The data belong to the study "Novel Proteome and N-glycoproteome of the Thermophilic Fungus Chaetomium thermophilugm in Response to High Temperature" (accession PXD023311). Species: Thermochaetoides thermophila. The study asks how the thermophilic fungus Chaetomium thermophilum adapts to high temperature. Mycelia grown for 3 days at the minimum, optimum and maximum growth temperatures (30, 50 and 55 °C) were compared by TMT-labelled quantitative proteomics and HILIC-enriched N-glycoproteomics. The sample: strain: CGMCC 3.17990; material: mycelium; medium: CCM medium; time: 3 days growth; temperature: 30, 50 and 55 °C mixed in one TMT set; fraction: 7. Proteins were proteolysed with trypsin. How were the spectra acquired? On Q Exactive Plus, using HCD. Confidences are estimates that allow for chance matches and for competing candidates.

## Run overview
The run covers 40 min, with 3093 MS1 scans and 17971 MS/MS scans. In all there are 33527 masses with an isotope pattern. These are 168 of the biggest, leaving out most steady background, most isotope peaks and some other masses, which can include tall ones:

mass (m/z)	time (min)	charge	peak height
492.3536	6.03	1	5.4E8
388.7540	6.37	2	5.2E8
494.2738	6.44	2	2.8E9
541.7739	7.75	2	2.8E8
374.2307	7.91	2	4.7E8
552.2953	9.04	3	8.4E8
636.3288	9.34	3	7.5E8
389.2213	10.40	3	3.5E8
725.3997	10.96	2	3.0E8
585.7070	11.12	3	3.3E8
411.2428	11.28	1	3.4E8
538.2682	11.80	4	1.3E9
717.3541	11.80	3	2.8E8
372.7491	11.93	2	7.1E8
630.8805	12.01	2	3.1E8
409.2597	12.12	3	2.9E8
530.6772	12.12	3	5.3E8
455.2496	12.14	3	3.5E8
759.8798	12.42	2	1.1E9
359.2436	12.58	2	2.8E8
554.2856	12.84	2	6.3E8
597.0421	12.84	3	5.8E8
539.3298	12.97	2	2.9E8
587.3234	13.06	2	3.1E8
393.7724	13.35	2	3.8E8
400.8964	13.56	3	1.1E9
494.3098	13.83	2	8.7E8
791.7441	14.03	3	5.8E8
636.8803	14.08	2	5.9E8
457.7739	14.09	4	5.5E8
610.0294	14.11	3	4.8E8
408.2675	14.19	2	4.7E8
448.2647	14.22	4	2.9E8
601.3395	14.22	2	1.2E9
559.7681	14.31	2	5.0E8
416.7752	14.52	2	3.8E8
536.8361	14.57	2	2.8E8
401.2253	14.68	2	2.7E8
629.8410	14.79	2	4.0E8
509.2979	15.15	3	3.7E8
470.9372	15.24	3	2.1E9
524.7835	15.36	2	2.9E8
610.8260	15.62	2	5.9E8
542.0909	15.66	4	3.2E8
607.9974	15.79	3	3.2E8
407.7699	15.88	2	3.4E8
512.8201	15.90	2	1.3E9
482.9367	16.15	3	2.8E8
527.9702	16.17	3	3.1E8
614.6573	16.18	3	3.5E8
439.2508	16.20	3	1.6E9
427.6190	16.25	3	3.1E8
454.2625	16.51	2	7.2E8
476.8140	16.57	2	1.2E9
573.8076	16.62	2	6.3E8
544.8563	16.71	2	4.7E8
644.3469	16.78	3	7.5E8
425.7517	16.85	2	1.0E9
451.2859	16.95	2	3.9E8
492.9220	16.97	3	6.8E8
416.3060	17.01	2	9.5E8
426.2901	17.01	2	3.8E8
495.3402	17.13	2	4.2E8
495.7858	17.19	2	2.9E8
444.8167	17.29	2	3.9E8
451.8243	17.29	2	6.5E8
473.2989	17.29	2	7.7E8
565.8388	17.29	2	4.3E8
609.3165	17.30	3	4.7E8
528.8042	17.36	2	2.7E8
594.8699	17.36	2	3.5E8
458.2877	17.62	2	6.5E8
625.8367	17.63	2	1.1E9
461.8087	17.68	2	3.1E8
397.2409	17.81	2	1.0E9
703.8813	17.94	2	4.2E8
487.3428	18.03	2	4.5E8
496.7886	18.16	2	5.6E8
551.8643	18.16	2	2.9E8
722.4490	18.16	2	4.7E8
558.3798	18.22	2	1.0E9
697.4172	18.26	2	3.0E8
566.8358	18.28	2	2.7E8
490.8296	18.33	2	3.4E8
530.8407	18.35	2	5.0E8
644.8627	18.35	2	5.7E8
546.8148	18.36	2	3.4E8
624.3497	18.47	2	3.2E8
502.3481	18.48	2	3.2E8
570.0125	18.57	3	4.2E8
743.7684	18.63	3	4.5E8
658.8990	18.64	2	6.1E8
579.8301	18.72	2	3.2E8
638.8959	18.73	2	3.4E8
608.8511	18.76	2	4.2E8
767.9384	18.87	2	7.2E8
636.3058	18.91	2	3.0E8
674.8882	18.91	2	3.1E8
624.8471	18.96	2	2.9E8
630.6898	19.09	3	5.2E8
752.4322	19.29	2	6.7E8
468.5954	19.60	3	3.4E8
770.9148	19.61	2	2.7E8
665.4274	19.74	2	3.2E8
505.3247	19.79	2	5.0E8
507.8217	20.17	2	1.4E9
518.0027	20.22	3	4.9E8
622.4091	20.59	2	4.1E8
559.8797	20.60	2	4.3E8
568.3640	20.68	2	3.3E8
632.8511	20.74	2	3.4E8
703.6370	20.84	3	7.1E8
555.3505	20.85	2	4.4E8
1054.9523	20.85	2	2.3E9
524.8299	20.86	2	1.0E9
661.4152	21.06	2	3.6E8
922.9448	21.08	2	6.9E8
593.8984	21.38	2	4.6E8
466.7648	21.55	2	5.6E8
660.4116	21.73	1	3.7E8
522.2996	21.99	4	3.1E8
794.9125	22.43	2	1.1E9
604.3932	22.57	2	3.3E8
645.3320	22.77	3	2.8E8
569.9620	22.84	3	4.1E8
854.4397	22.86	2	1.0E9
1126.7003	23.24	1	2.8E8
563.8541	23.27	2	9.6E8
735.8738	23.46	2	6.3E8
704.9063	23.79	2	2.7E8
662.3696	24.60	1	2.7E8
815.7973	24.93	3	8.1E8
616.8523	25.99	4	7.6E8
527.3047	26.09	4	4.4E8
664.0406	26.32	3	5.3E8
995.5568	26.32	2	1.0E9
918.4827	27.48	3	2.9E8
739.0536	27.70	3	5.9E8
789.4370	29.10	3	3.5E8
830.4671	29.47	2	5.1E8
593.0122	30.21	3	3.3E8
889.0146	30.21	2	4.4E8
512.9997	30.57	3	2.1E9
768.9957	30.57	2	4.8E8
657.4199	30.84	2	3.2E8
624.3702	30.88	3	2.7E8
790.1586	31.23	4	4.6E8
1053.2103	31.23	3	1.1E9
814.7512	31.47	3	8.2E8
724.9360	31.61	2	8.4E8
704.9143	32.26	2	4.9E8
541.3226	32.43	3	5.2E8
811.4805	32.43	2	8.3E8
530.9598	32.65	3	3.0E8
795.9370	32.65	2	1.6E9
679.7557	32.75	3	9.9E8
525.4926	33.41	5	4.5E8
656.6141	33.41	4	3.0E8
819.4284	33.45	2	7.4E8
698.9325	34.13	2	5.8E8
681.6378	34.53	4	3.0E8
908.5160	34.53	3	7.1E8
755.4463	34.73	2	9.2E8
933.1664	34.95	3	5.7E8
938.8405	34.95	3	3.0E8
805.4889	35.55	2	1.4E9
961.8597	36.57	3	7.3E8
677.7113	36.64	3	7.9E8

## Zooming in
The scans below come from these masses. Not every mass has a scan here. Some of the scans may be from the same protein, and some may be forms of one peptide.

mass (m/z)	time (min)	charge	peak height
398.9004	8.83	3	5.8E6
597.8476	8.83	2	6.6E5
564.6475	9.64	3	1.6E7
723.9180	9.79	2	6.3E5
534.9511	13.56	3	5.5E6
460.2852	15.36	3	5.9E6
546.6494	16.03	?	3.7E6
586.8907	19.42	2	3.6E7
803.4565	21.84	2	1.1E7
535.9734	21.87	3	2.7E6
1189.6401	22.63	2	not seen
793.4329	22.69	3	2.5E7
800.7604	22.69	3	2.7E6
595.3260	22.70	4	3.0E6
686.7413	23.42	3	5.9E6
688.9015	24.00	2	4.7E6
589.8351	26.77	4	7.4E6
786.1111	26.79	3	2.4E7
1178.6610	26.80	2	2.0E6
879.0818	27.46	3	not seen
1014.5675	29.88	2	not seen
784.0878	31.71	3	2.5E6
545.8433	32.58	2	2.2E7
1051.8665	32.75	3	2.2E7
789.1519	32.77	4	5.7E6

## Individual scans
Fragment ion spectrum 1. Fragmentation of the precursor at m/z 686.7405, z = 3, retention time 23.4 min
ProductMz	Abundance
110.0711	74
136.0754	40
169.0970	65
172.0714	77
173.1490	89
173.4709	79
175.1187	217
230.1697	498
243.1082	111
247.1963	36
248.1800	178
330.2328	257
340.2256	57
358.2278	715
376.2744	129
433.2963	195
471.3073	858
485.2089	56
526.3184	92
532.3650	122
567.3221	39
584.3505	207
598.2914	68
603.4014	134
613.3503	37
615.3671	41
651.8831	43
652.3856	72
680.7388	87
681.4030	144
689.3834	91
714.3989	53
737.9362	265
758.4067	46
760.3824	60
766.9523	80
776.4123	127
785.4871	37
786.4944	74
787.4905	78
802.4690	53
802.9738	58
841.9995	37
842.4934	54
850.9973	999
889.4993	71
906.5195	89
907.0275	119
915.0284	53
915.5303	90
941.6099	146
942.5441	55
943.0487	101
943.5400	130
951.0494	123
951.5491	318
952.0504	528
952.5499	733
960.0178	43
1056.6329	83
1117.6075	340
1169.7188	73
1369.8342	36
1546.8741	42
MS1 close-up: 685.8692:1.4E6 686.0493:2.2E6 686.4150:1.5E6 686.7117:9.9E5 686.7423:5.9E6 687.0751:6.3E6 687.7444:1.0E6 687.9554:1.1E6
Possible identities: {"(+229.16)-QPAYSILDK(+229.16)PLGAAR": "almost certain, 99%"}
From: Monooxygenase-like protein (CTHT_0060950, G0SF64, Chaetomium thermophilum)
Interpreted peaks:
y1	175.1187
y6	584.3505
y7	941.6099
y7^2+	471.3073
y8	1056.6329
y9	1169.7188
y11	1369.8342
y12^2+	766.9523
y13^2+	802.4690
y14^2+	850.9973
b1	358.2278
b3	526.3184
b4	689.3834
b5	776.4123
b6	889.4993
b8	1117.6075
b9^2+	737.9362
b13^2+	907.0275
b14^2+	942.5441
y6-NH3	567.3221
y14-H2O^2+	841.9995
b5-H2O	758.4067
a1	330.2328
prec-H2O^3+	680.7388
int(PA)	169.0970
imm Y	136.0754
tag ion	230.1697
y13^2+ isotope	802.9738
y14-H2O^2+ isotope	842.4934
b14^2+ isotope	943.0487

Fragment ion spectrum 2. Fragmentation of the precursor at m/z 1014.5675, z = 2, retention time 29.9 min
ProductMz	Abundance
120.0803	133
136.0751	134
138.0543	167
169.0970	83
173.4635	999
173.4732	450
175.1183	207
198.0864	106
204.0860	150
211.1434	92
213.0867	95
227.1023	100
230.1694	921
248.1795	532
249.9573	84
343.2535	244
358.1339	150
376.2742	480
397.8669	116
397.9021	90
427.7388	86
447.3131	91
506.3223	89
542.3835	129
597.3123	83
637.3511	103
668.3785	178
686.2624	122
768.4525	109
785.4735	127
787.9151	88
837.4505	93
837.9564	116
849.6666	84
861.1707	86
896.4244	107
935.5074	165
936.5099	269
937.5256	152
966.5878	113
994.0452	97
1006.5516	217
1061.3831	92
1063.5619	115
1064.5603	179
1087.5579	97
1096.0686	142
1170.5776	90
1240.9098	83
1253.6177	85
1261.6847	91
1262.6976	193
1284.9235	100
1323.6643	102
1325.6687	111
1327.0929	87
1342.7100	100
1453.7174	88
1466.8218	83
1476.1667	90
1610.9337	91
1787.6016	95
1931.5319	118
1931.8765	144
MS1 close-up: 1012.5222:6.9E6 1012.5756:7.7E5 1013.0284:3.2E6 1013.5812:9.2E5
Possible identities: {"(+229.16)-LNLTNYDVVVYEK(+229.16)": "about even, 55%", "something else": "about even, 45%"}
From: Monooxygenase-like protein (CTHT_0060950, G0SF64, Chaetomium thermophilum), if the peptide is right
Interpreted peaks:
y1	376.2742
y3	668.3785
b1	343.2535
b5	785.4735
b7	1063.5619
b9	1261.6847
b5-NH3	768.4525
a3	542.3835
imm Y	136.0751
tag ion	230.1694

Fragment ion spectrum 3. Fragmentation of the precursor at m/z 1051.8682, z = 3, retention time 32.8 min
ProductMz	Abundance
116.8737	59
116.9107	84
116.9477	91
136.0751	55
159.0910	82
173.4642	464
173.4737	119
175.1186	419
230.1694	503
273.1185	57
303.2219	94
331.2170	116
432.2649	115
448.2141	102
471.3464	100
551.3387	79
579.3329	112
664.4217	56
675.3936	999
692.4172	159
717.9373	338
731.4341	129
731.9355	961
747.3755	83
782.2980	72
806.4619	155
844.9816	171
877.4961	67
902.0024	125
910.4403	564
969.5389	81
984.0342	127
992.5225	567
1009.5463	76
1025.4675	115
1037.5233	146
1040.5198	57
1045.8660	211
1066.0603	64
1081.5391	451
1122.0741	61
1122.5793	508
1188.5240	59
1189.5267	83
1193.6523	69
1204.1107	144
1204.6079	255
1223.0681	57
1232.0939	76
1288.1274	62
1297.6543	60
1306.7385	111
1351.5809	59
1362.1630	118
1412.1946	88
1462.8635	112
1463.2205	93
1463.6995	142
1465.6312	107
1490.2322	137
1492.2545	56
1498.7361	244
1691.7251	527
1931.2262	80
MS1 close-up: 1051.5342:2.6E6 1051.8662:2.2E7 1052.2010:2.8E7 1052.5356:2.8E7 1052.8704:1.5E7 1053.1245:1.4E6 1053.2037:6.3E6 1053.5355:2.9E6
Possible identities: {"(+229.16)-TTFLNADK(+229.16)IPENYYDYWISADR": "almost certain, 99%"}
From: Probable dipeptidyl-aminopeptidase B (CTHT_0021920, G0S3Y9, Chaetomium thermophilum)
Interpreted peaks:
y1	175.1186
y4	448.2141
y6	747.3755
y7	910.4403
y8	1025.4675
y9	1188.5240
y10	1351.5809
y11	1465.6312
y13	1691.7251
y15^2+	1081.5391
y19^2+	1288.1274
y21^2+	1412.1946
b1	331.2170
b2	432.2649
b3	579.3329
b4	692.4172
b5	806.4619
b6	877.4961
b7	992.5225
b8^2+	675.3936
b9	1462.8635
b9^2+	731.9355
b11^2+	844.9816
b12^2+	902.0024
b15^2+	1122.5793
b16^2+	1204.1107
b21^2+	1490.2322
y2-NH3	273.1185
y18-NH3^2+	1223.0681
a1	303.2219
a3	551.3387
a4	664.4217
prec-H2O^3+	1045.8660
int(K(+229.16)I)	471.3464
int(PENYYD)	782.2980
imm Y	136.0751
imm W	159.0910
tag ion	230.1694
y9 isotope	1189.5267
b16^2+ isotope	1204.6079

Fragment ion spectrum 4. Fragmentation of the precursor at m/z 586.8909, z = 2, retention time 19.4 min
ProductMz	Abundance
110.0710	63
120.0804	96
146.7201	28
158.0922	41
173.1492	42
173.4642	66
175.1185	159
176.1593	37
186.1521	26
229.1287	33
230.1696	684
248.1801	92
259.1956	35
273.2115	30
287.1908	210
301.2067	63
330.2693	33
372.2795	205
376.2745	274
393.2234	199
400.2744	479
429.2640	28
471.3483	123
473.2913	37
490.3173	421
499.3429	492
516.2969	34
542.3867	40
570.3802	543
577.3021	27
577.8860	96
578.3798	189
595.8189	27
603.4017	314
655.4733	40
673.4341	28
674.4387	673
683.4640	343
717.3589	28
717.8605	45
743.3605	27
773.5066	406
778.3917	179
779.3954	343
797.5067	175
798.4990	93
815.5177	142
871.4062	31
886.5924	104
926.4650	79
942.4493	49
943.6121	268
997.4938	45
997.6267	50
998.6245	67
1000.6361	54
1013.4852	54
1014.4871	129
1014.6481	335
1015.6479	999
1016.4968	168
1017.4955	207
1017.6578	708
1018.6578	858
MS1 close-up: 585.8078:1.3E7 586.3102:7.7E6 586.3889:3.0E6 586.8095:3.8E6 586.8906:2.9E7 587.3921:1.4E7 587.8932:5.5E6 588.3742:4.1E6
Possible identities: {"(+229.16)-GLVAINK(+229.16)": "almost certain, 99%"}
From: Putative calcium ion binding protein (CTHT_0015240, G0S1Y0, Chaetomium thermophilum)
Interpreted peaks:
y1	376.2745
y2	490.3173
y3	603.4017
y4	674.4387
y5	773.5066
y6	886.5924
b1	287.1908
b2	400.2744
b3	499.3429
b4	570.3802
b5	683.4640
b6	797.5067
y2-NH3	473.2913
a1	259.1956
a2	372.2795
a3	471.3483
a4	542.3867
a5	655.4733
prec-H2O^2+	577.8860
prec-NH3^2+	578.3798
tag ion	230.1696

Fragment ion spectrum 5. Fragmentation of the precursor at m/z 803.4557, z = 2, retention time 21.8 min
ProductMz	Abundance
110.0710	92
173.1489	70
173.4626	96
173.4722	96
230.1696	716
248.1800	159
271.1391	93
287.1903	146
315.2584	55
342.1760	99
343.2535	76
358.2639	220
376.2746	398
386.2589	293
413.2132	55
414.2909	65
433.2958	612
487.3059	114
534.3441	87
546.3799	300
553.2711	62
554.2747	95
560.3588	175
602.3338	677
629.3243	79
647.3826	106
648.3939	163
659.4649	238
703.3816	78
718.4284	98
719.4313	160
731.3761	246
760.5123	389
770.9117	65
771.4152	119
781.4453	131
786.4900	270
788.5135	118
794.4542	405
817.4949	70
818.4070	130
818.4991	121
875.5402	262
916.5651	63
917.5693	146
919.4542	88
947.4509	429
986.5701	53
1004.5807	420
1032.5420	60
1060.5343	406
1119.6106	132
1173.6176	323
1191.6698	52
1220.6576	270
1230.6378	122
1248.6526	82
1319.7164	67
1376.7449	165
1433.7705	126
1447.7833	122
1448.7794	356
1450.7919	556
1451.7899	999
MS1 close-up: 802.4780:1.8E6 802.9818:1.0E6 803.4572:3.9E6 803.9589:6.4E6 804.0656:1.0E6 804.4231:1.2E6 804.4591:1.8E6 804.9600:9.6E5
Possible identities: {"(+229.16)-GVTDESELLGK(+229.16)": "almost certain, 99%"}
From: CENP-V/GFA domain-containing protein (CTHT_0034940, G0S6H5, Chaetomium thermophilum)
Interpreted peaks:
y1	376.2746
y2	433.2958
y3	546.3799
y4	659.4649
y5	788.5135
y6	875.5402
y7	1004.5807
y8	1119.6106
y9	1220.6576
y10	1319.7164
b1	287.1903
b2	386.2589
b3	487.3059
b4	602.3338
b5	731.3761
b6	818.4070
b7	947.4509
b8	1060.5343
b9	1173.6176
b10	1230.6378
y7-H2O	986.5701
a2	358.2639
a5	703.3816
a7	919.4542
a8	1032.5420
prec-H2O^2+	794.4542
tag ion	230.1696

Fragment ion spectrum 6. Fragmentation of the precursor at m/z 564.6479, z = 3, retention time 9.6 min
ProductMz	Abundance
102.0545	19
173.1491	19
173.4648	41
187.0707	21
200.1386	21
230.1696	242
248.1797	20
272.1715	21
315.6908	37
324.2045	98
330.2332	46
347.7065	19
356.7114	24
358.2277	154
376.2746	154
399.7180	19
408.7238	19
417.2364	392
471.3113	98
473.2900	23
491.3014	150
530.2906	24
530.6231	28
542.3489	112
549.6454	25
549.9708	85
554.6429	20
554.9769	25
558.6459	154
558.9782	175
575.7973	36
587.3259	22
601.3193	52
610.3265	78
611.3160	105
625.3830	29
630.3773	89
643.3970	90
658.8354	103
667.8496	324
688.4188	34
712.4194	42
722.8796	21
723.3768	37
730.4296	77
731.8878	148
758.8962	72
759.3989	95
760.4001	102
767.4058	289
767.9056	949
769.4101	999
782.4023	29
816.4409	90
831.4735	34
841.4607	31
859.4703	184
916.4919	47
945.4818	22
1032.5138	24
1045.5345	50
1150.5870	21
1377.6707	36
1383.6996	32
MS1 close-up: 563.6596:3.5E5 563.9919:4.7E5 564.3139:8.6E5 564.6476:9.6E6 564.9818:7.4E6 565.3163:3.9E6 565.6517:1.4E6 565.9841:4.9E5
Possible identities: {"(+229.16)-QLATSEGERDK(+229.16)": "almost certain, 99%"}
From: Putative calcium ion binding protein (CTHT_0015240, G0S1Y0, Chaetomium thermophilum)
Interpreted peaks:
y1	376.2746
y2	491.3014
y3^2+	324.2045
y5^2+	417.2364
y8	1150.5870
y8^2+	575.7973
y9^2+	611.3160
b1	358.2277
b2	471.3113
b3	542.3489
b4	643.3970
b5	730.4296
b6	859.4703
b7	916.4919
b8	1045.5345
b9^2+	601.3193
b10^2+	658.8354
y2-H2O	473.2900
y3-NH3	630.3773
y3-NH3^2+	315.6908
y5-NH3	816.4409
y5-NH3^2+	408.7238
y6-NH3	945.4818
y7-NH3	1032.5138
b4-H2O	625.3830
b5-H2O	712.4194
b6-H2O	841.4607
a1	330.2332
a6	831.4735
prec-H2O^3+	558.6459
int(EG)	187.0707
imm E	102.0545
tag ion	230.1696
prec-H2O^3+ isotope	558.9782

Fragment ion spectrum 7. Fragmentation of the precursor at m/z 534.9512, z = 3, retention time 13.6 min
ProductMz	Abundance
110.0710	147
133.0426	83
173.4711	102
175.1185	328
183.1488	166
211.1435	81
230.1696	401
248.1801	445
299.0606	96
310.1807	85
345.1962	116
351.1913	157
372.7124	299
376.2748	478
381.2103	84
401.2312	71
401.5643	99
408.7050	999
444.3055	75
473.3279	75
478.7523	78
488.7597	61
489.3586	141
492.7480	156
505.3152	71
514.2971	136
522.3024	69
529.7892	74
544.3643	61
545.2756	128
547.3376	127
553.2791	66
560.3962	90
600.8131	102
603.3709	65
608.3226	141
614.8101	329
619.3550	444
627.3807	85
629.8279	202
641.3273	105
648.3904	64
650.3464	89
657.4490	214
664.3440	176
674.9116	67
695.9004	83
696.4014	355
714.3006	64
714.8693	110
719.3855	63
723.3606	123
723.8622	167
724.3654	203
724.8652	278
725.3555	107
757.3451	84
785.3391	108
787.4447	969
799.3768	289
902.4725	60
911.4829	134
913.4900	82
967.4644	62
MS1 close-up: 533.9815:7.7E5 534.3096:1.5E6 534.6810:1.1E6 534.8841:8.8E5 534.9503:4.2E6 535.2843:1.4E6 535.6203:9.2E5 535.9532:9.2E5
Possible identities: {"(+229.16)-DAERDPAPFVTR": "almost certain, 99%"}
From: Acid phosphatase-like protein (CTHT_0009990, G0S0H0, Chaetomium thermophilum)
Interpreted peaks:
y1	175.1185
y4	522.3024
y5	619.3550
y5^2+	310.1807
y7	787.4447
y8	902.4725
y9^2+	529.7892
y11^2+	629.8279
b1	345.1962
b3	545.2756
b4^2+	351.1913
b5^2+	408.7050
b7^2+	492.7480
b9^2+	614.8101
b10^2+	664.3440
b11^2+	714.8693
b5-NH3	799.3768
b7-NH3	967.4644
tag ion	230.1696

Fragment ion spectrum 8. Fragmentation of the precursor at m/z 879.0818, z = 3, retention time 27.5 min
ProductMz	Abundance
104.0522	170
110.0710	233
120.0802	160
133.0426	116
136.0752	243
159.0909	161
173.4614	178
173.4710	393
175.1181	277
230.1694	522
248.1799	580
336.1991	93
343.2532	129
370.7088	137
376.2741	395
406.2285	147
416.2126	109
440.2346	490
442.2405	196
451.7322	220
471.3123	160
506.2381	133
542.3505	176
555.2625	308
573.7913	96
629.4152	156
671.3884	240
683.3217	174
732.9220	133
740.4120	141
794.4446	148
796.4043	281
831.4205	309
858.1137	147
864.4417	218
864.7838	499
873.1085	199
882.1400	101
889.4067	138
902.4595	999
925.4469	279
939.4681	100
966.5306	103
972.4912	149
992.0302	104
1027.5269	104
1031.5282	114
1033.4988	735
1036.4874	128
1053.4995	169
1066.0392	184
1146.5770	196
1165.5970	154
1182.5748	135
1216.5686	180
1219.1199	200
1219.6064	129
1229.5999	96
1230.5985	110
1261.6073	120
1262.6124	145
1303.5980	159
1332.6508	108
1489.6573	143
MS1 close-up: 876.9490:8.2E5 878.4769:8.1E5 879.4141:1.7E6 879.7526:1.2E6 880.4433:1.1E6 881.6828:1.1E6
Possible identities: {"(+229.16)-LQAEC(+57.02)AMIDASYQELQN(+0.98)QHR": "almost certain, 98%"}
From: Putative calcium ion binding protein (CTHT_0015240, G0S1Y0, Chaetomium thermophilum)
Interpreted peaks:
y1	175.1181
y3	440.2346
y4	555.2625
y5	683.3217
y6	796.4043
y7	925.4469
y8	1053.4995
y9	1216.5686
y10	1303.5980
y12	1489.6573
b1	343.2532
b2	471.3123
b3	542.3505
b4	671.3884
b5	831.4205
b6	902.4595
b7	1033.4988
b8	1146.5770
b9	1261.6073
b10	1332.6508
y8-NH3	1036.4874
imm M	104.0522
imm H	110.0710
imm C(cam)	133.0426
imm Y	136.0752
tag ion	230.1694
b9 isotope	1262.6124

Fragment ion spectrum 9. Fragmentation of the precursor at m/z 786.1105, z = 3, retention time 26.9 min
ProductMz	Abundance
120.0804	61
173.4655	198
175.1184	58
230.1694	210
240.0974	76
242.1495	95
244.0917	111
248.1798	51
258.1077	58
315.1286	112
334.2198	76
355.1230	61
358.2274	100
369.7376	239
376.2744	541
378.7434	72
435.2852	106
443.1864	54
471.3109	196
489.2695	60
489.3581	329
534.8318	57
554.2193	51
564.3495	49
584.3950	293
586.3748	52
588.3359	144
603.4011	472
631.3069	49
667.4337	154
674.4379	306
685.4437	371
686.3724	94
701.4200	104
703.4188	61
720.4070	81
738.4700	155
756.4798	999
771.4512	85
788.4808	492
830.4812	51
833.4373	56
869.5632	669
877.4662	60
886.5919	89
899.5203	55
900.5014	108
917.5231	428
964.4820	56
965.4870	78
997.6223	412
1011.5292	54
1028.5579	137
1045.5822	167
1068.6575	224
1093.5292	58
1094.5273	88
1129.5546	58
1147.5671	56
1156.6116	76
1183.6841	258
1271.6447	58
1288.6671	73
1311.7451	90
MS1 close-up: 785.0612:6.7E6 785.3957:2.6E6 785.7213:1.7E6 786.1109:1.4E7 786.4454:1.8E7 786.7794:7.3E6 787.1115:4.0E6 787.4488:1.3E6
Possible identities: {"(+229.16)-QLLTALQADQQENANLK(+229.16)": "almost certain, 99%"}
From: Putative calcium ion binding protein (CTHT_0015240, G0S1Y0, Chaetomium thermophilum)
Interpreted peaks:
y1	376.2744
y2	489.3581
y3	603.4011
y4	674.4379
y5	788.4808
y6	917.5231
y7	1045.5822
y9	1288.6671
b1	358.2274
b2	471.3109
b3	584.3950
b4	685.4437
b5	756.4798
b6	869.5632
b7	997.6223
b8	1068.6575
b9	1183.6841
b10	1311.7451
y3-NH3	586.3748
y5-NH3	771.4512
y6-H2O	899.5203
y6-NH3	900.5014
y7-NH3	1028.5579
y8-NH3	1156.6116
y9-NH3	1271.6447
b4-H2O	667.4337
b5-H2O	738.4700
int(QE-H2O)	240.0974
int(LQ)	242.1495
int(DQ)	244.0917
int(QE)	258.1077
int(QAD)	315.1286
int(QADQ)	443.1864
tag ion	230.1694

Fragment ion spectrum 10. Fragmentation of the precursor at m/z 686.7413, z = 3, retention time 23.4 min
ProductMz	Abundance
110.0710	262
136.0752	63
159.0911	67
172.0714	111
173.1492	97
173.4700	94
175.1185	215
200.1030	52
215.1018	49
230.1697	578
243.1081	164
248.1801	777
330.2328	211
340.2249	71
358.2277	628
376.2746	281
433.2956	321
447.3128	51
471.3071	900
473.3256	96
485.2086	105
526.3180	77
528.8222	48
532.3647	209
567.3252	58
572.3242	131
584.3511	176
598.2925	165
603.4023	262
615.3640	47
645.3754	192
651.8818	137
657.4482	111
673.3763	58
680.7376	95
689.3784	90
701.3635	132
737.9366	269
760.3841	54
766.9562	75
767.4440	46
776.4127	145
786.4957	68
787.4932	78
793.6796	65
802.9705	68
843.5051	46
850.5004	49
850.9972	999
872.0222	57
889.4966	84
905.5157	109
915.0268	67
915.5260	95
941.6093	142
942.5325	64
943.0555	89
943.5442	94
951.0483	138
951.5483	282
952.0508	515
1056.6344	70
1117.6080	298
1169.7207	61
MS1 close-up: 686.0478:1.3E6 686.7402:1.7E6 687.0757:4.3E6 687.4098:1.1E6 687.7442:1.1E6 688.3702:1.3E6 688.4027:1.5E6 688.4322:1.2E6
The same precursor as scan 1 and at about the same time. The peaks in common include scan 1's y1, y6, y7, y7^2+, y8, y9, y12^2+ and y14^2+.
Possible identities: {"(+229.16)-QPAYSILDK(+229.16)PLGAAR": "almost certain, 99%"}
From: Monooxygenase-like protein (CTHT_0060950, G0SF64, Chaetomium thermophilum)
Interpreted peaks:
y1	175.1185
y6	584.3511
y7	941.6093
y7^2+	471.3071
y8	1056.6344
y8^2+	528.8222
y9	1169.7207
y12^2+	766.9562
y14^2+	850.9972
b1	358.2277
b3	526.3180
b4	689.3784
b5	776.4127
b6	889.4966
b8	1117.6080
b9^2+	737.9366
y6-NH3	567.3252
a1	330.2328
prec-H2O^3+	680.7376
int(GAA)	200.1030
imm Y	136.0752
tag ion	230.1697

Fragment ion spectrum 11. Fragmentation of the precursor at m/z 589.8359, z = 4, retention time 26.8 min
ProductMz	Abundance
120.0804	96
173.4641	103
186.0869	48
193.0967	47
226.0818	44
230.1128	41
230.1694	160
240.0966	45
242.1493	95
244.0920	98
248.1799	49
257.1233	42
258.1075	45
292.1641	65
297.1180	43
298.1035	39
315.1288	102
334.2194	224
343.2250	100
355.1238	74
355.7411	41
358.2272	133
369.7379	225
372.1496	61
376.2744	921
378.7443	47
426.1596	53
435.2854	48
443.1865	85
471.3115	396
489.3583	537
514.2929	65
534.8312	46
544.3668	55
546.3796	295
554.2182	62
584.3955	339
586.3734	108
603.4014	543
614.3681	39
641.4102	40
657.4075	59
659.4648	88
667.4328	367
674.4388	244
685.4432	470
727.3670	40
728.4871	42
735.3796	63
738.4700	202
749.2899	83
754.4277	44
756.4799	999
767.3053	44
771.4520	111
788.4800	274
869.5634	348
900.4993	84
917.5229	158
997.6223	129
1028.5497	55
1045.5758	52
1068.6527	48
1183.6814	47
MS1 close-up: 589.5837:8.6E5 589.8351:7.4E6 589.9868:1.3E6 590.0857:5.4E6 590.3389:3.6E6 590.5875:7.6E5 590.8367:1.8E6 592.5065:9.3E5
The same neutral mass as scan 9, at another charge and at about the same time. The peaks in common include scan 9's b9, y1, y2, y3, y4, y5, y6 and y7.
Possible identities: {"(+229.16)-QLLTALQADQQENANLK(+229.16)": "almost certain, 99%"}
From: Putative calcium ion binding protein (CTHT_0015240, G0S1Y0, Chaetomium thermophilum)
Interpreted peaks:
y1	376.2744
y2	489.3583
y3	603.4014
y4	674.4388
y5	788.4800
y6	917.5229
y7	1045.5758
b1	358.2272
b2	471.3115
b3	584.3955
b4	685.4432
b5	756.4799
b6	869.5634
b7	997.6223
b8	1068.6527
b9	1183.6814
y3-NH3	586.3734
y4-NH3	657.4075
y5-NH3	771.4520
y6-NH3	900.4993
y7-NH3	1028.5497
y7-H2O^2+	514.2929
y11-H2O^2+	735.3796
b4-H2O	667.4328
b5-H2O	738.4700
a5	728.4871
int(NA)	186.0869
int(QE-CO)	230.1128
int(QE-H2O)	240.0966
int(LQ)	242.1493
int(DQ)	244.0920
int(QQ)	257.1233
int(QE)	258.1075
int(QAD)	315.1288
int(DQQ)	372.1496
int(QADQ)	443.1865
tag ion	230.1694

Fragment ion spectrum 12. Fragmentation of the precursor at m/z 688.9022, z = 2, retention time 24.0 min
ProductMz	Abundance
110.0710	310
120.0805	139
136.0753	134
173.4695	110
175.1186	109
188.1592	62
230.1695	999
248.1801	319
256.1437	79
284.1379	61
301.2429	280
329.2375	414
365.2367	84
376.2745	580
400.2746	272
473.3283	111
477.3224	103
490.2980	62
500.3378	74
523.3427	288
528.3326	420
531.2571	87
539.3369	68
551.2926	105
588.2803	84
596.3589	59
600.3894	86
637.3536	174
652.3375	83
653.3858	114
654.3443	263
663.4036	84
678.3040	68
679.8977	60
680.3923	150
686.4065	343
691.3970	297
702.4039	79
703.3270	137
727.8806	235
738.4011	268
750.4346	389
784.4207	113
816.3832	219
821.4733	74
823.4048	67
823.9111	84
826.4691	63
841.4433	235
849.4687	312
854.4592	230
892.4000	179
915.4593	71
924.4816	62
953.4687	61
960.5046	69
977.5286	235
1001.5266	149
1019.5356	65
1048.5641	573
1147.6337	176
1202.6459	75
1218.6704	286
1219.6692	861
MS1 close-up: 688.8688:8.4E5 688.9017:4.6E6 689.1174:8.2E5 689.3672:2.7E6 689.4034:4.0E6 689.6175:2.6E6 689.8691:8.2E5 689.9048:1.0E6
Possible identities: {"(+229.16)-VAQYYFK(+229.16)": "almost certain, 99%"}
From: Pseudouridine synthase RsuA/RluA-like domain-containing protein (CTHT_0046360, G0S9L9, Chaetomium thermophilum)
Interpreted peaks:
y1	376.2745
y2	523.3427
y3	686.4065
y4	849.4687
y5	977.5286
y6	1048.5641
b1	329.2375
b2	400.2746
b3	528.3326
b4	691.3970
b5	854.4592
b6	1001.5266
y5-NH3	960.5046
a1	301.2429
a3	500.3378
a4	663.4036
a5	826.4691
prec-H2O^2+	679.8977
prec-NH3^2+	680.3923
imm F	120.0805
imm Y	136.0753
tag ion	230.1695

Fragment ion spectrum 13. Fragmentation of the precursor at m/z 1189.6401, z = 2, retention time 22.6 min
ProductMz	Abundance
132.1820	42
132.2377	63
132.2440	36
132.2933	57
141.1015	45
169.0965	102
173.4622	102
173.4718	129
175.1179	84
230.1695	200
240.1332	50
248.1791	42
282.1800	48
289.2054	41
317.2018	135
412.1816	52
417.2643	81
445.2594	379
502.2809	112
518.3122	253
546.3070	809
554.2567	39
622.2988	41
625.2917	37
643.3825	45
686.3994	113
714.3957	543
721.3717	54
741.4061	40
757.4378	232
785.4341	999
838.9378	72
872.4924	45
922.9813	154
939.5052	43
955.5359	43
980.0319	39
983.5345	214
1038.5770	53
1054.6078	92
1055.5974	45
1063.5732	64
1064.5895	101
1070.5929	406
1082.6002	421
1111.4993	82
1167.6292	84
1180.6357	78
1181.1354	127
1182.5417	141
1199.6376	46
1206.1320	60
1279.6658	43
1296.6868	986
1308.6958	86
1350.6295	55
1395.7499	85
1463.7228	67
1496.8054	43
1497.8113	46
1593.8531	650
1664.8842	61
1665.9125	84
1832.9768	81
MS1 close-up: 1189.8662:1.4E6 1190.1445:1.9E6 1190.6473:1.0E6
Possible identities: {"(+229.16)-SQTPAAPTVPEPTSAAAAAAALR": "almost certain, 99%"}
From: Uncharacterized protein (CTHT_0001800, G0RZ59, Chaetomium thermophilum)
Interpreted peaks:
y1	175.1179
y7	643.3825
y10	872.4924
y12	1070.5929
y13	1199.6376
y14	1296.6868
y15	1395.7499
y16	1496.8054
y20	1832.9768
b1	317.2018
b2	445.2594
b3	546.3070
b5	714.3957
b6	785.4341
b8	983.5345
b9	1082.6002
b11	1308.6958
y11-H2O	955.5359
y14-NH3	1279.6658
b9-H2O	1064.5895
a1	289.2054
a2	417.2643
a3	518.3122
a5	686.3994
a6	757.4378
a9	1054.6078
prec-H2O^2+	1180.6357
prec-NH3^2+	1181.1354
int(PA-CO)	141.1015
int(PA)	169.0965
int(PAA)	240.1332
tag ion	230.1695
y16 isotope	1497.8113

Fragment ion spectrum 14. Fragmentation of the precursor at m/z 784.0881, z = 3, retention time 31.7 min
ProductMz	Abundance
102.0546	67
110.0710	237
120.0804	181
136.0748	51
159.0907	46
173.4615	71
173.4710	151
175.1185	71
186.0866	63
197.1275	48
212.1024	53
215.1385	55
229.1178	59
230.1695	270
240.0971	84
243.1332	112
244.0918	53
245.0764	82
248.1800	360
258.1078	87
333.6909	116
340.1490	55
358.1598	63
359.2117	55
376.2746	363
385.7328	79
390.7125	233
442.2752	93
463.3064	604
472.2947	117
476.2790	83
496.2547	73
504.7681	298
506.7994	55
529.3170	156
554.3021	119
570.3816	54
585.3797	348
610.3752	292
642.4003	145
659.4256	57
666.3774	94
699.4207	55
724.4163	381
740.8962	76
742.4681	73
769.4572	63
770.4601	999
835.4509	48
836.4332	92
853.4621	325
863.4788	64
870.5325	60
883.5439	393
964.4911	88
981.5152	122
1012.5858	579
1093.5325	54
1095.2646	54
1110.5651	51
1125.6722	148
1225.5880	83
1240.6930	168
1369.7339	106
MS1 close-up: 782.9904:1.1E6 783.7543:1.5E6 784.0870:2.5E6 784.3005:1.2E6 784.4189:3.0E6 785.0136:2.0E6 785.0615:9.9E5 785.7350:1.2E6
Possible identities: {"(+229.16)-ELLGQIELDEQENFSK(+229.16)": "almost certain, 99%"}
From: Monooxygenase-like protein (CTHT_0060950, G0SF64, Chaetomium thermophilum)
Interpreted peaks:
y1	376.2746
y2	463.3064
y3	610.3752
y4	724.4163
y5	853.4621
y6	981.5152
y7	1110.5651
y8	1225.5880
b1	359.2117
b2	472.2947
b3	585.3797
b4	642.4003
b5	770.4601
b6	883.5439
b7	1012.5858
b8	1125.6722
b9	1240.6930
b10	1369.7339
y5-H2O	835.4509
y5-NH3	836.4332
y6-NH3	964.4911
y7-NH3	1093.5325
a5	742.4681
int(GQ)	186.0866
int(IE-CO)	215.1385
int(LD)	229.1178
int(EQ-H2O)	240.0971
int(IE)	243.1332
int(EN)	244.0918
int(DE)	245.0764
int(EQ)	258.1078
int(ELD-H2O)	340.1490
int(ELD)	358.1598
imm E	102.0546
imm F	120.0804
tag ion	230.1695

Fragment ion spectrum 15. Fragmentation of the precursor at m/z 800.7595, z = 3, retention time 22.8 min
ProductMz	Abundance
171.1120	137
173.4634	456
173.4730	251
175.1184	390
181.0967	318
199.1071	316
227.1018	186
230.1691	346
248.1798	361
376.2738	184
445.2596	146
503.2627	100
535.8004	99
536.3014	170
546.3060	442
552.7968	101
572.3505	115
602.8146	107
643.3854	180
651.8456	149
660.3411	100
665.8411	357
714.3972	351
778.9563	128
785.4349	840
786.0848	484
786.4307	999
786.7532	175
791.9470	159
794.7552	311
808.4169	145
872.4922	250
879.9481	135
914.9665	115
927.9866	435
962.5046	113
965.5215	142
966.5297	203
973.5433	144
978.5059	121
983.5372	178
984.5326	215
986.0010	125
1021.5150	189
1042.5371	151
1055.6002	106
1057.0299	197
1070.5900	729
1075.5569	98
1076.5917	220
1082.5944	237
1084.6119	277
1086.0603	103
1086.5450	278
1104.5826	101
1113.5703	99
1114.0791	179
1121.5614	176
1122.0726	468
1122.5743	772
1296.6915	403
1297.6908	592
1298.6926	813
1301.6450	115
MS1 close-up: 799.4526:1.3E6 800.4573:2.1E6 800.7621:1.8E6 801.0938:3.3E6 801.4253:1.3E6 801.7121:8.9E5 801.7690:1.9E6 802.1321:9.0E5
Against scan 13, this peptide measures about 21.99 Da heavier. The peaks in common include scan 13's b5, b6, b8, b9, y1, y7, y10 and y12.
Possible identities: {"(+229.16)-SQTPAAPTVPEPTSAAAAAAALR + a sodium ion in place of a proton (+21.982 Da) (site open)": "highly likely, 90%"}
From: Uncharacterized protein (CTHT_0001800, G0RZ59, Chaetomium thermophilum)
Interpreted peaks:
y1	175.1184
y6	572.3505
y7	643.3854
y10	872.4922
y11	973.5433
y12	1070.5900
y12^2+	535.8004
y17^2+	808.4169
y20^2+	927.9866
y21^2+	978.5059
y22^2+	1042.5371
b2	445.2596
b3	546.3060
b5	714.3972
b6	785.4349
b8	983.5372
b9	1082.5944
y14-NH3	1301.6450
b8-H2O	965.5215
prec-H2O^3+	794.7552
tag ion	230.1691
b8 isotope	984.5326

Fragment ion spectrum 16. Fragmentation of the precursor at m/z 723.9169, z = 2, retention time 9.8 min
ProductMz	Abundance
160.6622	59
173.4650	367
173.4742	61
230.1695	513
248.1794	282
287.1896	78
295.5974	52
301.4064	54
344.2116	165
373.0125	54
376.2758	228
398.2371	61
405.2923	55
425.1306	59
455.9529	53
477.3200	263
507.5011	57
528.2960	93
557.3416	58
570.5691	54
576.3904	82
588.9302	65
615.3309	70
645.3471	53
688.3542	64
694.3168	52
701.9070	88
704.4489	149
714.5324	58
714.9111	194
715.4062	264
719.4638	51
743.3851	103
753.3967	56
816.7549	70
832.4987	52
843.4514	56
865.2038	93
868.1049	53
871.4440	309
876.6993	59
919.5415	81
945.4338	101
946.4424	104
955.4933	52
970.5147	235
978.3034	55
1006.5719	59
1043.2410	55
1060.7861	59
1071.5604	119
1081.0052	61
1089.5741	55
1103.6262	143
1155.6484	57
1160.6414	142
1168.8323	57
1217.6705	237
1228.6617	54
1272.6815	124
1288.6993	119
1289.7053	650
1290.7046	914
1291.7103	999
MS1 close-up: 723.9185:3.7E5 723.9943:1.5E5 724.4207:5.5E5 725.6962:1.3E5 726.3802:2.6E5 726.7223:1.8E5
Possible identities: {"(+229.16)-GGPSSQQVTK(+229.16)": "almost certain, 99%"}
From: Probable dipeptidyl-aminopeptidase B (CTHT_0021920, G0S3Y9, Chaetomium thermophilum)
Interpreted peaks:
y1	376.2758
y2	477.3200
y3	576.3904
y4	704.4489
y5	832.4987
y6	919.5415
y7	1006.5719
y8	1103.6262
y9	1160.6414
b1	287.1896
b2	344.2116
b4	528.2960
b5	615.3309
b6	743.3851
b7	871.4440
b8	970.5147
b9	1071.5604
a7	843.4514
prec-H2O^2+	714.9111
prec-NH3^2+	715.4062
tag ion	230.1695

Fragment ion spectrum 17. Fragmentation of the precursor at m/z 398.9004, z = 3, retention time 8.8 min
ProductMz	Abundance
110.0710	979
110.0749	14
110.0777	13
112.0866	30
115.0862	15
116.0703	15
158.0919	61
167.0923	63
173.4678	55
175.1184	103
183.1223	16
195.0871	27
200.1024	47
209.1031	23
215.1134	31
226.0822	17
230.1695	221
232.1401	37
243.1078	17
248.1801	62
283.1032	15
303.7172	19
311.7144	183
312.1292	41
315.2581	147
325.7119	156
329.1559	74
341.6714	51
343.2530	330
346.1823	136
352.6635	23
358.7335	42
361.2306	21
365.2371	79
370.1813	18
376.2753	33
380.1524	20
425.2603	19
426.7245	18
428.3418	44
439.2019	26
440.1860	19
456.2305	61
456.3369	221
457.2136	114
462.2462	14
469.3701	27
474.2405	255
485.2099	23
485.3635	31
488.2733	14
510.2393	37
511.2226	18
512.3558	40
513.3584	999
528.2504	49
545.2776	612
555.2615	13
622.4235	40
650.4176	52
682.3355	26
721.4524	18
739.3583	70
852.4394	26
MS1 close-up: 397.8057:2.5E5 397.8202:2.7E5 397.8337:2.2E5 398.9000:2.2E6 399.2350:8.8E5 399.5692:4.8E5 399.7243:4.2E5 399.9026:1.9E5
Possible identities: {"(+229.16)-LIGHAQNGR": "almost certain, 99%"}
From: Putative calcium ion binding protein (CTHT_0015240, G0S1Y0, Chaetomium thermophilum)
Interpreted peaks:
y1	175.1184
y2	232.1401
y3	346.1823
y4	474.2405
y5	545.2776
y6	682.3355
y6^2+	341.6714
y7	739.3583
y7^2+	370.1813
y8	852.4394
y8^2+	426.7245
b1	343.2530
b2	456.3369
b3	513.3584
b4	650.4176
b4^2+	325.7119
b5	721.4524
b5^2+	361.2306
b6^2+	425.2603
y1-NH3	158.0919
y2-NH3	215.1134
y3-NH3	329.1559
y4-H2O	456.2305
y4-NH3	457.2136
y5-NH3	528.2504
a1	315.2581
a2	428.3418
a3	485.3635
a4	622.4235
int(GH-CO)	167.0923
int(GH)	195.0871
int(AQ)	200.1024
int(HA)	209.1031
int(QN)	243.1078
imm H	110.0710
imm R-NH3	112.0866
tag ion	230.1695

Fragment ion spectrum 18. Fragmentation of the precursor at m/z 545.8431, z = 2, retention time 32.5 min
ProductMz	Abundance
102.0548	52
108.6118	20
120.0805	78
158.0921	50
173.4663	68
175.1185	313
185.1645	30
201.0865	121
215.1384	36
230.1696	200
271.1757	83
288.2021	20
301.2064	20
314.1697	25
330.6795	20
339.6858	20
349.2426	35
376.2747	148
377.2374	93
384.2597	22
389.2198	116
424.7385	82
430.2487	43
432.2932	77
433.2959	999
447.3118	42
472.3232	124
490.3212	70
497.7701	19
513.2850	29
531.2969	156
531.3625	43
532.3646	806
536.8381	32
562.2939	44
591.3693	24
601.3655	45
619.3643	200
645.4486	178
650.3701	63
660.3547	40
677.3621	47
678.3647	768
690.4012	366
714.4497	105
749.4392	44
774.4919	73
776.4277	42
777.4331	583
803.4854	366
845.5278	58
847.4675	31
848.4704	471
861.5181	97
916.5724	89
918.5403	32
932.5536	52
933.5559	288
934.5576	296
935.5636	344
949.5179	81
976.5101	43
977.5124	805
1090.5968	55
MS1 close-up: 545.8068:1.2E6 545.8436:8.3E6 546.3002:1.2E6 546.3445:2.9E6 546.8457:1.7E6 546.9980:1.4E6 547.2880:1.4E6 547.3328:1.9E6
Possible identities: {"(+229.16)-FIEALLR": "almost certain, 99%"}
From: Uncharacterized protein (CTHT_0038930, G0S3U6, Chaetomium thermophilum)
Interpreted peaks:
y1	175.1185
y2	288.2021
y4	472.3232
y5	601.3655
y6	714.4497
b1	377.2374
b2	490.3212
b3	619.3643
b4	690.4012
b5	803.4854
b6	916.5724
y1-NH3	158.0921
y2-NH3	271.1757
y3-NH3	384.2597
a1	349.2426
a3	591.3693
prec-H2O^2+	536.8381
int(IEA)	314.1697
imm E	102.0548
imm F	120.0805
tag ion	230.1696

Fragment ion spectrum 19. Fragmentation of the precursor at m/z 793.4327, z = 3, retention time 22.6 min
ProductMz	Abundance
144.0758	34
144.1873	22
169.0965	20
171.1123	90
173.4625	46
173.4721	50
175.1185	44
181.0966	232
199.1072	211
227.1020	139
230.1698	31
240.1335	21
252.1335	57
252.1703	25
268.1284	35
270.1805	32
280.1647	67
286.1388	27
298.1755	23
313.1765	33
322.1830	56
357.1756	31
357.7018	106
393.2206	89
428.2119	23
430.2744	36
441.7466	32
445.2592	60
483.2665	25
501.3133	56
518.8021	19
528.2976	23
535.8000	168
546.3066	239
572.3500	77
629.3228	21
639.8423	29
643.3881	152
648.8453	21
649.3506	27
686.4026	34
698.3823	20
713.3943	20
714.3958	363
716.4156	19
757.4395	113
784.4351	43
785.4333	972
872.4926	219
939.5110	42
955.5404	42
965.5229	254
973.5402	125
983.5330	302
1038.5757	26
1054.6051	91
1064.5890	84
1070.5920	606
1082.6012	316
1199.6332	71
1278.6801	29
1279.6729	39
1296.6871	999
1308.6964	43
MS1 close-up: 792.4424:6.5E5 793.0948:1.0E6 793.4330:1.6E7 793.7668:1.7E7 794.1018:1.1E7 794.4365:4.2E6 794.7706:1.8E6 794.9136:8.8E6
Same neutral mass as scan 13, in a different charge state and at about the same time. Recurring here: that scan's b9, b11, y1, y7, y10, y12, y13 and y14.
Possible identities: {"(+229.16)-SQTPAAPTVPEPTSAAAAAAALR": "almost certain, 99%"}
From: Uncharacterized protein (CTHT_0001800, G0RZ59, Chaetomium thermophilum)
Interpreted peaks:
y1	175.1185
y4	430.2744
y5	501.3133
y6	572.3500
y7	643.3881
y10	872.4926
y11	973.5402
y12	1070.5920
y12^2+	535.8000
y13	1199.6332
y14	1296.6871
y14^2+	648.8453
y15^2+	698.3823
b2	445.2592
b3	546.3066
b5	714.3958
b6	785.4333
b8	983.5330
b9	1082.6012
b11	1308.6964
y14-H2O	1278.6801
y14-H2O^2+	639.8423
b3-H2O	528.2976
b8-H2O	965.5229
b9-H2O	1064.5890
a5	686.4026
a6	757.4395
a8	955.5404
a9	1054.6051
int(PA)	169.0965
int(TP-CO)	171.1123
int(TP-H2O)	181.0966
int(TP)	199.1072
int(PE)	227.1020
int(PAA)	240.1335
int(PTS-H2O)	268.1284
int(PTV-H2O)	280.1647
int(PTS)	286.1388
int(PTV)	298.1755
int(PTSA)	357.1756
int(PTSAA)	428.2119
tag ion	230.1698
y14^2+ isotope	649.3506
y14-H2O isotope	1279.6729

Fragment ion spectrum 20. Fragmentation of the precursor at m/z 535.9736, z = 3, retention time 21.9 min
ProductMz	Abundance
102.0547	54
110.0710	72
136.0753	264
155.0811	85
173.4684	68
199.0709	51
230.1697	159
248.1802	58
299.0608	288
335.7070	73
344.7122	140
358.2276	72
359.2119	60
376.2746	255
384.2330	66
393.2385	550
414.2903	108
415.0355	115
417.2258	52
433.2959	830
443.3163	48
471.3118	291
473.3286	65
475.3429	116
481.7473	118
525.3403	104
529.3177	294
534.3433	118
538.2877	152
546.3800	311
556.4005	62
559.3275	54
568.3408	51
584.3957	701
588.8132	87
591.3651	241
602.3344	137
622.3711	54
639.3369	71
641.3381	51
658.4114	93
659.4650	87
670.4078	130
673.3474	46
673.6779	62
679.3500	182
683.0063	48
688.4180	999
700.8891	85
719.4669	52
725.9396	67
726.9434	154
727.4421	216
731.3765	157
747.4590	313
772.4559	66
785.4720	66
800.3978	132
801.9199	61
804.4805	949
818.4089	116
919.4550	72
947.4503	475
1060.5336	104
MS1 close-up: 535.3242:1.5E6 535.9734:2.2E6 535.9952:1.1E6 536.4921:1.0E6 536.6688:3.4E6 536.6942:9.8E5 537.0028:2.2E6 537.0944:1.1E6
Same neutral mass as scan 5, at another charge and at about the same time. Shared peaks include that scan's b5, b6, b7, b8, y1, y2, y3 and y4.
Possible identities: {"(+229.16)-GVTDESELLGK(+229.16)": "almost certain, 99%"}
From: CENP-V/GFA domain-containing protein (CTHT_0034940, G0S6H5, Chaetomium thermophilum)
Interpreted peaks:
y1	376.2746
y2	433.2959
y3	546.3800
y4	659.4650
b4	602.3344
b5	731.3765
b6	818.4089
b7	947.4503
b8	1060.5336
b6-H2O	800.3978
a7	919.4550
imm E	102.0547
tag ion	230.1697

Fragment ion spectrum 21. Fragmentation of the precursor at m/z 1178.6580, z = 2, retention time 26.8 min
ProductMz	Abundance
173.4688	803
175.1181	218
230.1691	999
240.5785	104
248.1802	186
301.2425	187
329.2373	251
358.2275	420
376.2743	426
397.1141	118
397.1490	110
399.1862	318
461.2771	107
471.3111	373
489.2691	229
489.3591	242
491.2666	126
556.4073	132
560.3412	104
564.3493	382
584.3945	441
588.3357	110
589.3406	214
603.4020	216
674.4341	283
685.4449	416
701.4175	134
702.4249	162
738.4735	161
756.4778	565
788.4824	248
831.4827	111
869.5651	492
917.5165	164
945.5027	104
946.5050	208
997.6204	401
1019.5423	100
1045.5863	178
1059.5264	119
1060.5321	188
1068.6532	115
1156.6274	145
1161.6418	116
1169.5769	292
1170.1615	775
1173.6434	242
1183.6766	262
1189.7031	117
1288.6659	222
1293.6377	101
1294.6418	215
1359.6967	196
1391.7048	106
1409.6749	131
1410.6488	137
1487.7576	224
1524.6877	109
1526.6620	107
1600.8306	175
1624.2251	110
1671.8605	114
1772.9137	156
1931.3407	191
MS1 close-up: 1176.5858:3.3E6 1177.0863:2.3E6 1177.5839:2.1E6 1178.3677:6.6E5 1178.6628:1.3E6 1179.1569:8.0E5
Same neutral mass as scan 9, in a different charge state and at about the same time. Shared peaks include that scan's y1, y2, y3, y4, y5, y6, y7 and y9.
Possible identities: {"(+229.16)-QLLTALQADQQENANLK(+229.16)": "almost certain, 99%"}
From: Putative calcium ion binding protein (CTHT_0015240, G0S1Y0, Chaetomium thermophilum)
Interpreted peaks:
y1	376.2743
y2	489.3591
y3	603.4020
y4	674.4341
y5	788.4824
y6	917.5165
y7	1045.5863
y8	1173.6434
y9	1288.6659
y10	1359.6967
y11	1487.7576
y12	1600.8306
y13	1671.8605
y14	1772.9137
b1	358.2275
b2	471.3111
b3	584.3945
b4	685.4449
b5	756.4778
b6	869.5651
b7	997.6204
b8	1068.6532
b9	1183.6766
y8-NH3	1156.6274
b5-H2O	738.4735
a3	556.4073
prec-NH3^2+	1170.1615
tag ion	230.1691

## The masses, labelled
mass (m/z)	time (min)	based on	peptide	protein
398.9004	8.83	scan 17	(+229.16)-LIGHAQNGR	Putative calcium ion binding protein (G0S1Y0)
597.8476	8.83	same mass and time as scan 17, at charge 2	(+229.16)-LIGHAQNGR	Putative calcium ion binding protein (G0S1Y0)
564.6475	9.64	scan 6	(+229.16)-QLATSEGERDK(+229.16)	Putative calcium ion binding protein (G0S1Y0)
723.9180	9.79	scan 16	(+229.16)-GGPSSQQVTK(+229.16)	Probable dipeptidyl-aminopeptidase B (G0S3Y9)
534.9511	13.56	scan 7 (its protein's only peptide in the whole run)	(+229.16)-DAERDPAPFVTR	Acid phosphatase-like protein (G0S0H0) (rests on one peptide)
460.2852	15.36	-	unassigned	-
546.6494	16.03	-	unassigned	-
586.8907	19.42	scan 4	(+229.16)-GLVAINK(+229.16)	Putative calcium ion binding protein (G0S1Y0)
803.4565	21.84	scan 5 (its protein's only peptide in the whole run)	(+229.16)-GVTDESELLGK(+229.16)	CENP-V/GFA domain-containing protein (G0S6H5) (rests on one peptide)
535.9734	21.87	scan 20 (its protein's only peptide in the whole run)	(+229.16)-GVTDESELLGK(+229.16)	CENP-V/GFA domain-containing protein (G0S6H5) (rests on one peptide)
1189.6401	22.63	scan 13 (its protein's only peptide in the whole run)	(+229.16)-SQTPAAPTVPEPTSAAAAAAALR	Uncharacterized protein (G0RZ59) (rests on one peptide)
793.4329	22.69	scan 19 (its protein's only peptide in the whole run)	(+229.16)-SQTPAAPTVPEPTSAAAAAAALR	Uncharacterized protein (G0RZ59) (rests on one peptide)
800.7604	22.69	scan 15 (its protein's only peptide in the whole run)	(+229.16)-SQTPAAPTVPEPTSAAAAAAALR with a sodium ion in place of a proton (+21.982 Da) (unlocalised)	Uncharacterized protein (G0RZ59) (rests on one peptide)
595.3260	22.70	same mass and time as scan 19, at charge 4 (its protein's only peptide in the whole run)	(+229.16)-SQTPAAPTVPEPTSAAAAAAALR	Uncharacterized protein (G0RZ59) (rests on one peptide)
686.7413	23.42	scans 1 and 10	(+229.16)-QPAYSILDK(+229.16)PLGAAR	Monooxygenase-like protein (G0SF64)
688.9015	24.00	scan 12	(+229.16)-VAQYYFK(+229.16)	Pseudouridine synthase RsuA/RluA-like domain-containing protein (G0S9L9)
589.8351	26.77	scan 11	(+229.16)-QLLTALQADQQENANLK(+229.16)	Putative calcium ion binding protein (G0S1Y0)
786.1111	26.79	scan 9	(+229.16)-QLLTALQADQQENANLK(+229.16)	Putative calcium ion binding protein (G0S1Y0)
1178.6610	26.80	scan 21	(+229.16)-QLLTALQADQQENANLK(+229.16)	Putative calcium ion binding protein (G0S1Y0)
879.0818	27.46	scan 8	(+229.16)-LQAEC(+57.02)AMIDASYQELQN(+0.98)QHR	Putative calcium ion binding protein (G0S1Y0)
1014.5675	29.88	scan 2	(+229.16)-LNLTNYDVVVYEK(+229.16) (uncertain)	Monooxygenase-like protein (G0SF64), if the peptide is right
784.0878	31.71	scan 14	(+229.16)-ELLGQIELDEQENFSK(+229.16)	Monooxygenase-like protein (G0SF64)
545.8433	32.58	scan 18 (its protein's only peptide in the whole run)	(+229.16)-FIEALLR	Uncharacterized protein (G0S3U6) (rests on one peptide)
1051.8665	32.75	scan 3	(+229.16)-TTFLNADK(+229.16)IPENYYDYWISADR	Probable dipeptidyl-aminopeptidase B (G0S3Y9)
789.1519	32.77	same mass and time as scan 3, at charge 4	(+229.16)-TTFLNADK(+229.16)IPENYYDYWISADR	Probable dipeptidyl-aminopeptidase B (G0S3Y9)

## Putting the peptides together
- Scans 1, 10 and 14: 2 peptides of Monooxygenase-like protein (CTHT_0060950, G0SF64, Chaetomium thermophilum). These scans cover residues 7-21 and 231-246 of its 558 residues. Scan 2 may belong here too.
- Scans 3 and 16: 2 peptides of Probable dipeptidyl-aminopeptidase B (CTHT_0021920, G0S3Y9, Chaetomium thermophilum). These scans cover residues 85-106 and 552-561 of its 796 residues.
- Scans 4, 6, 8, 9, 11, 17 and 21: 5 peptides of Putative calcium ion binding protein (CTHT_0015240, G0S1Y0, Chaetomium thermophilum). These scans cover residues 83-91, 596-632, 661-667 and 669-679 of its 1274 residues.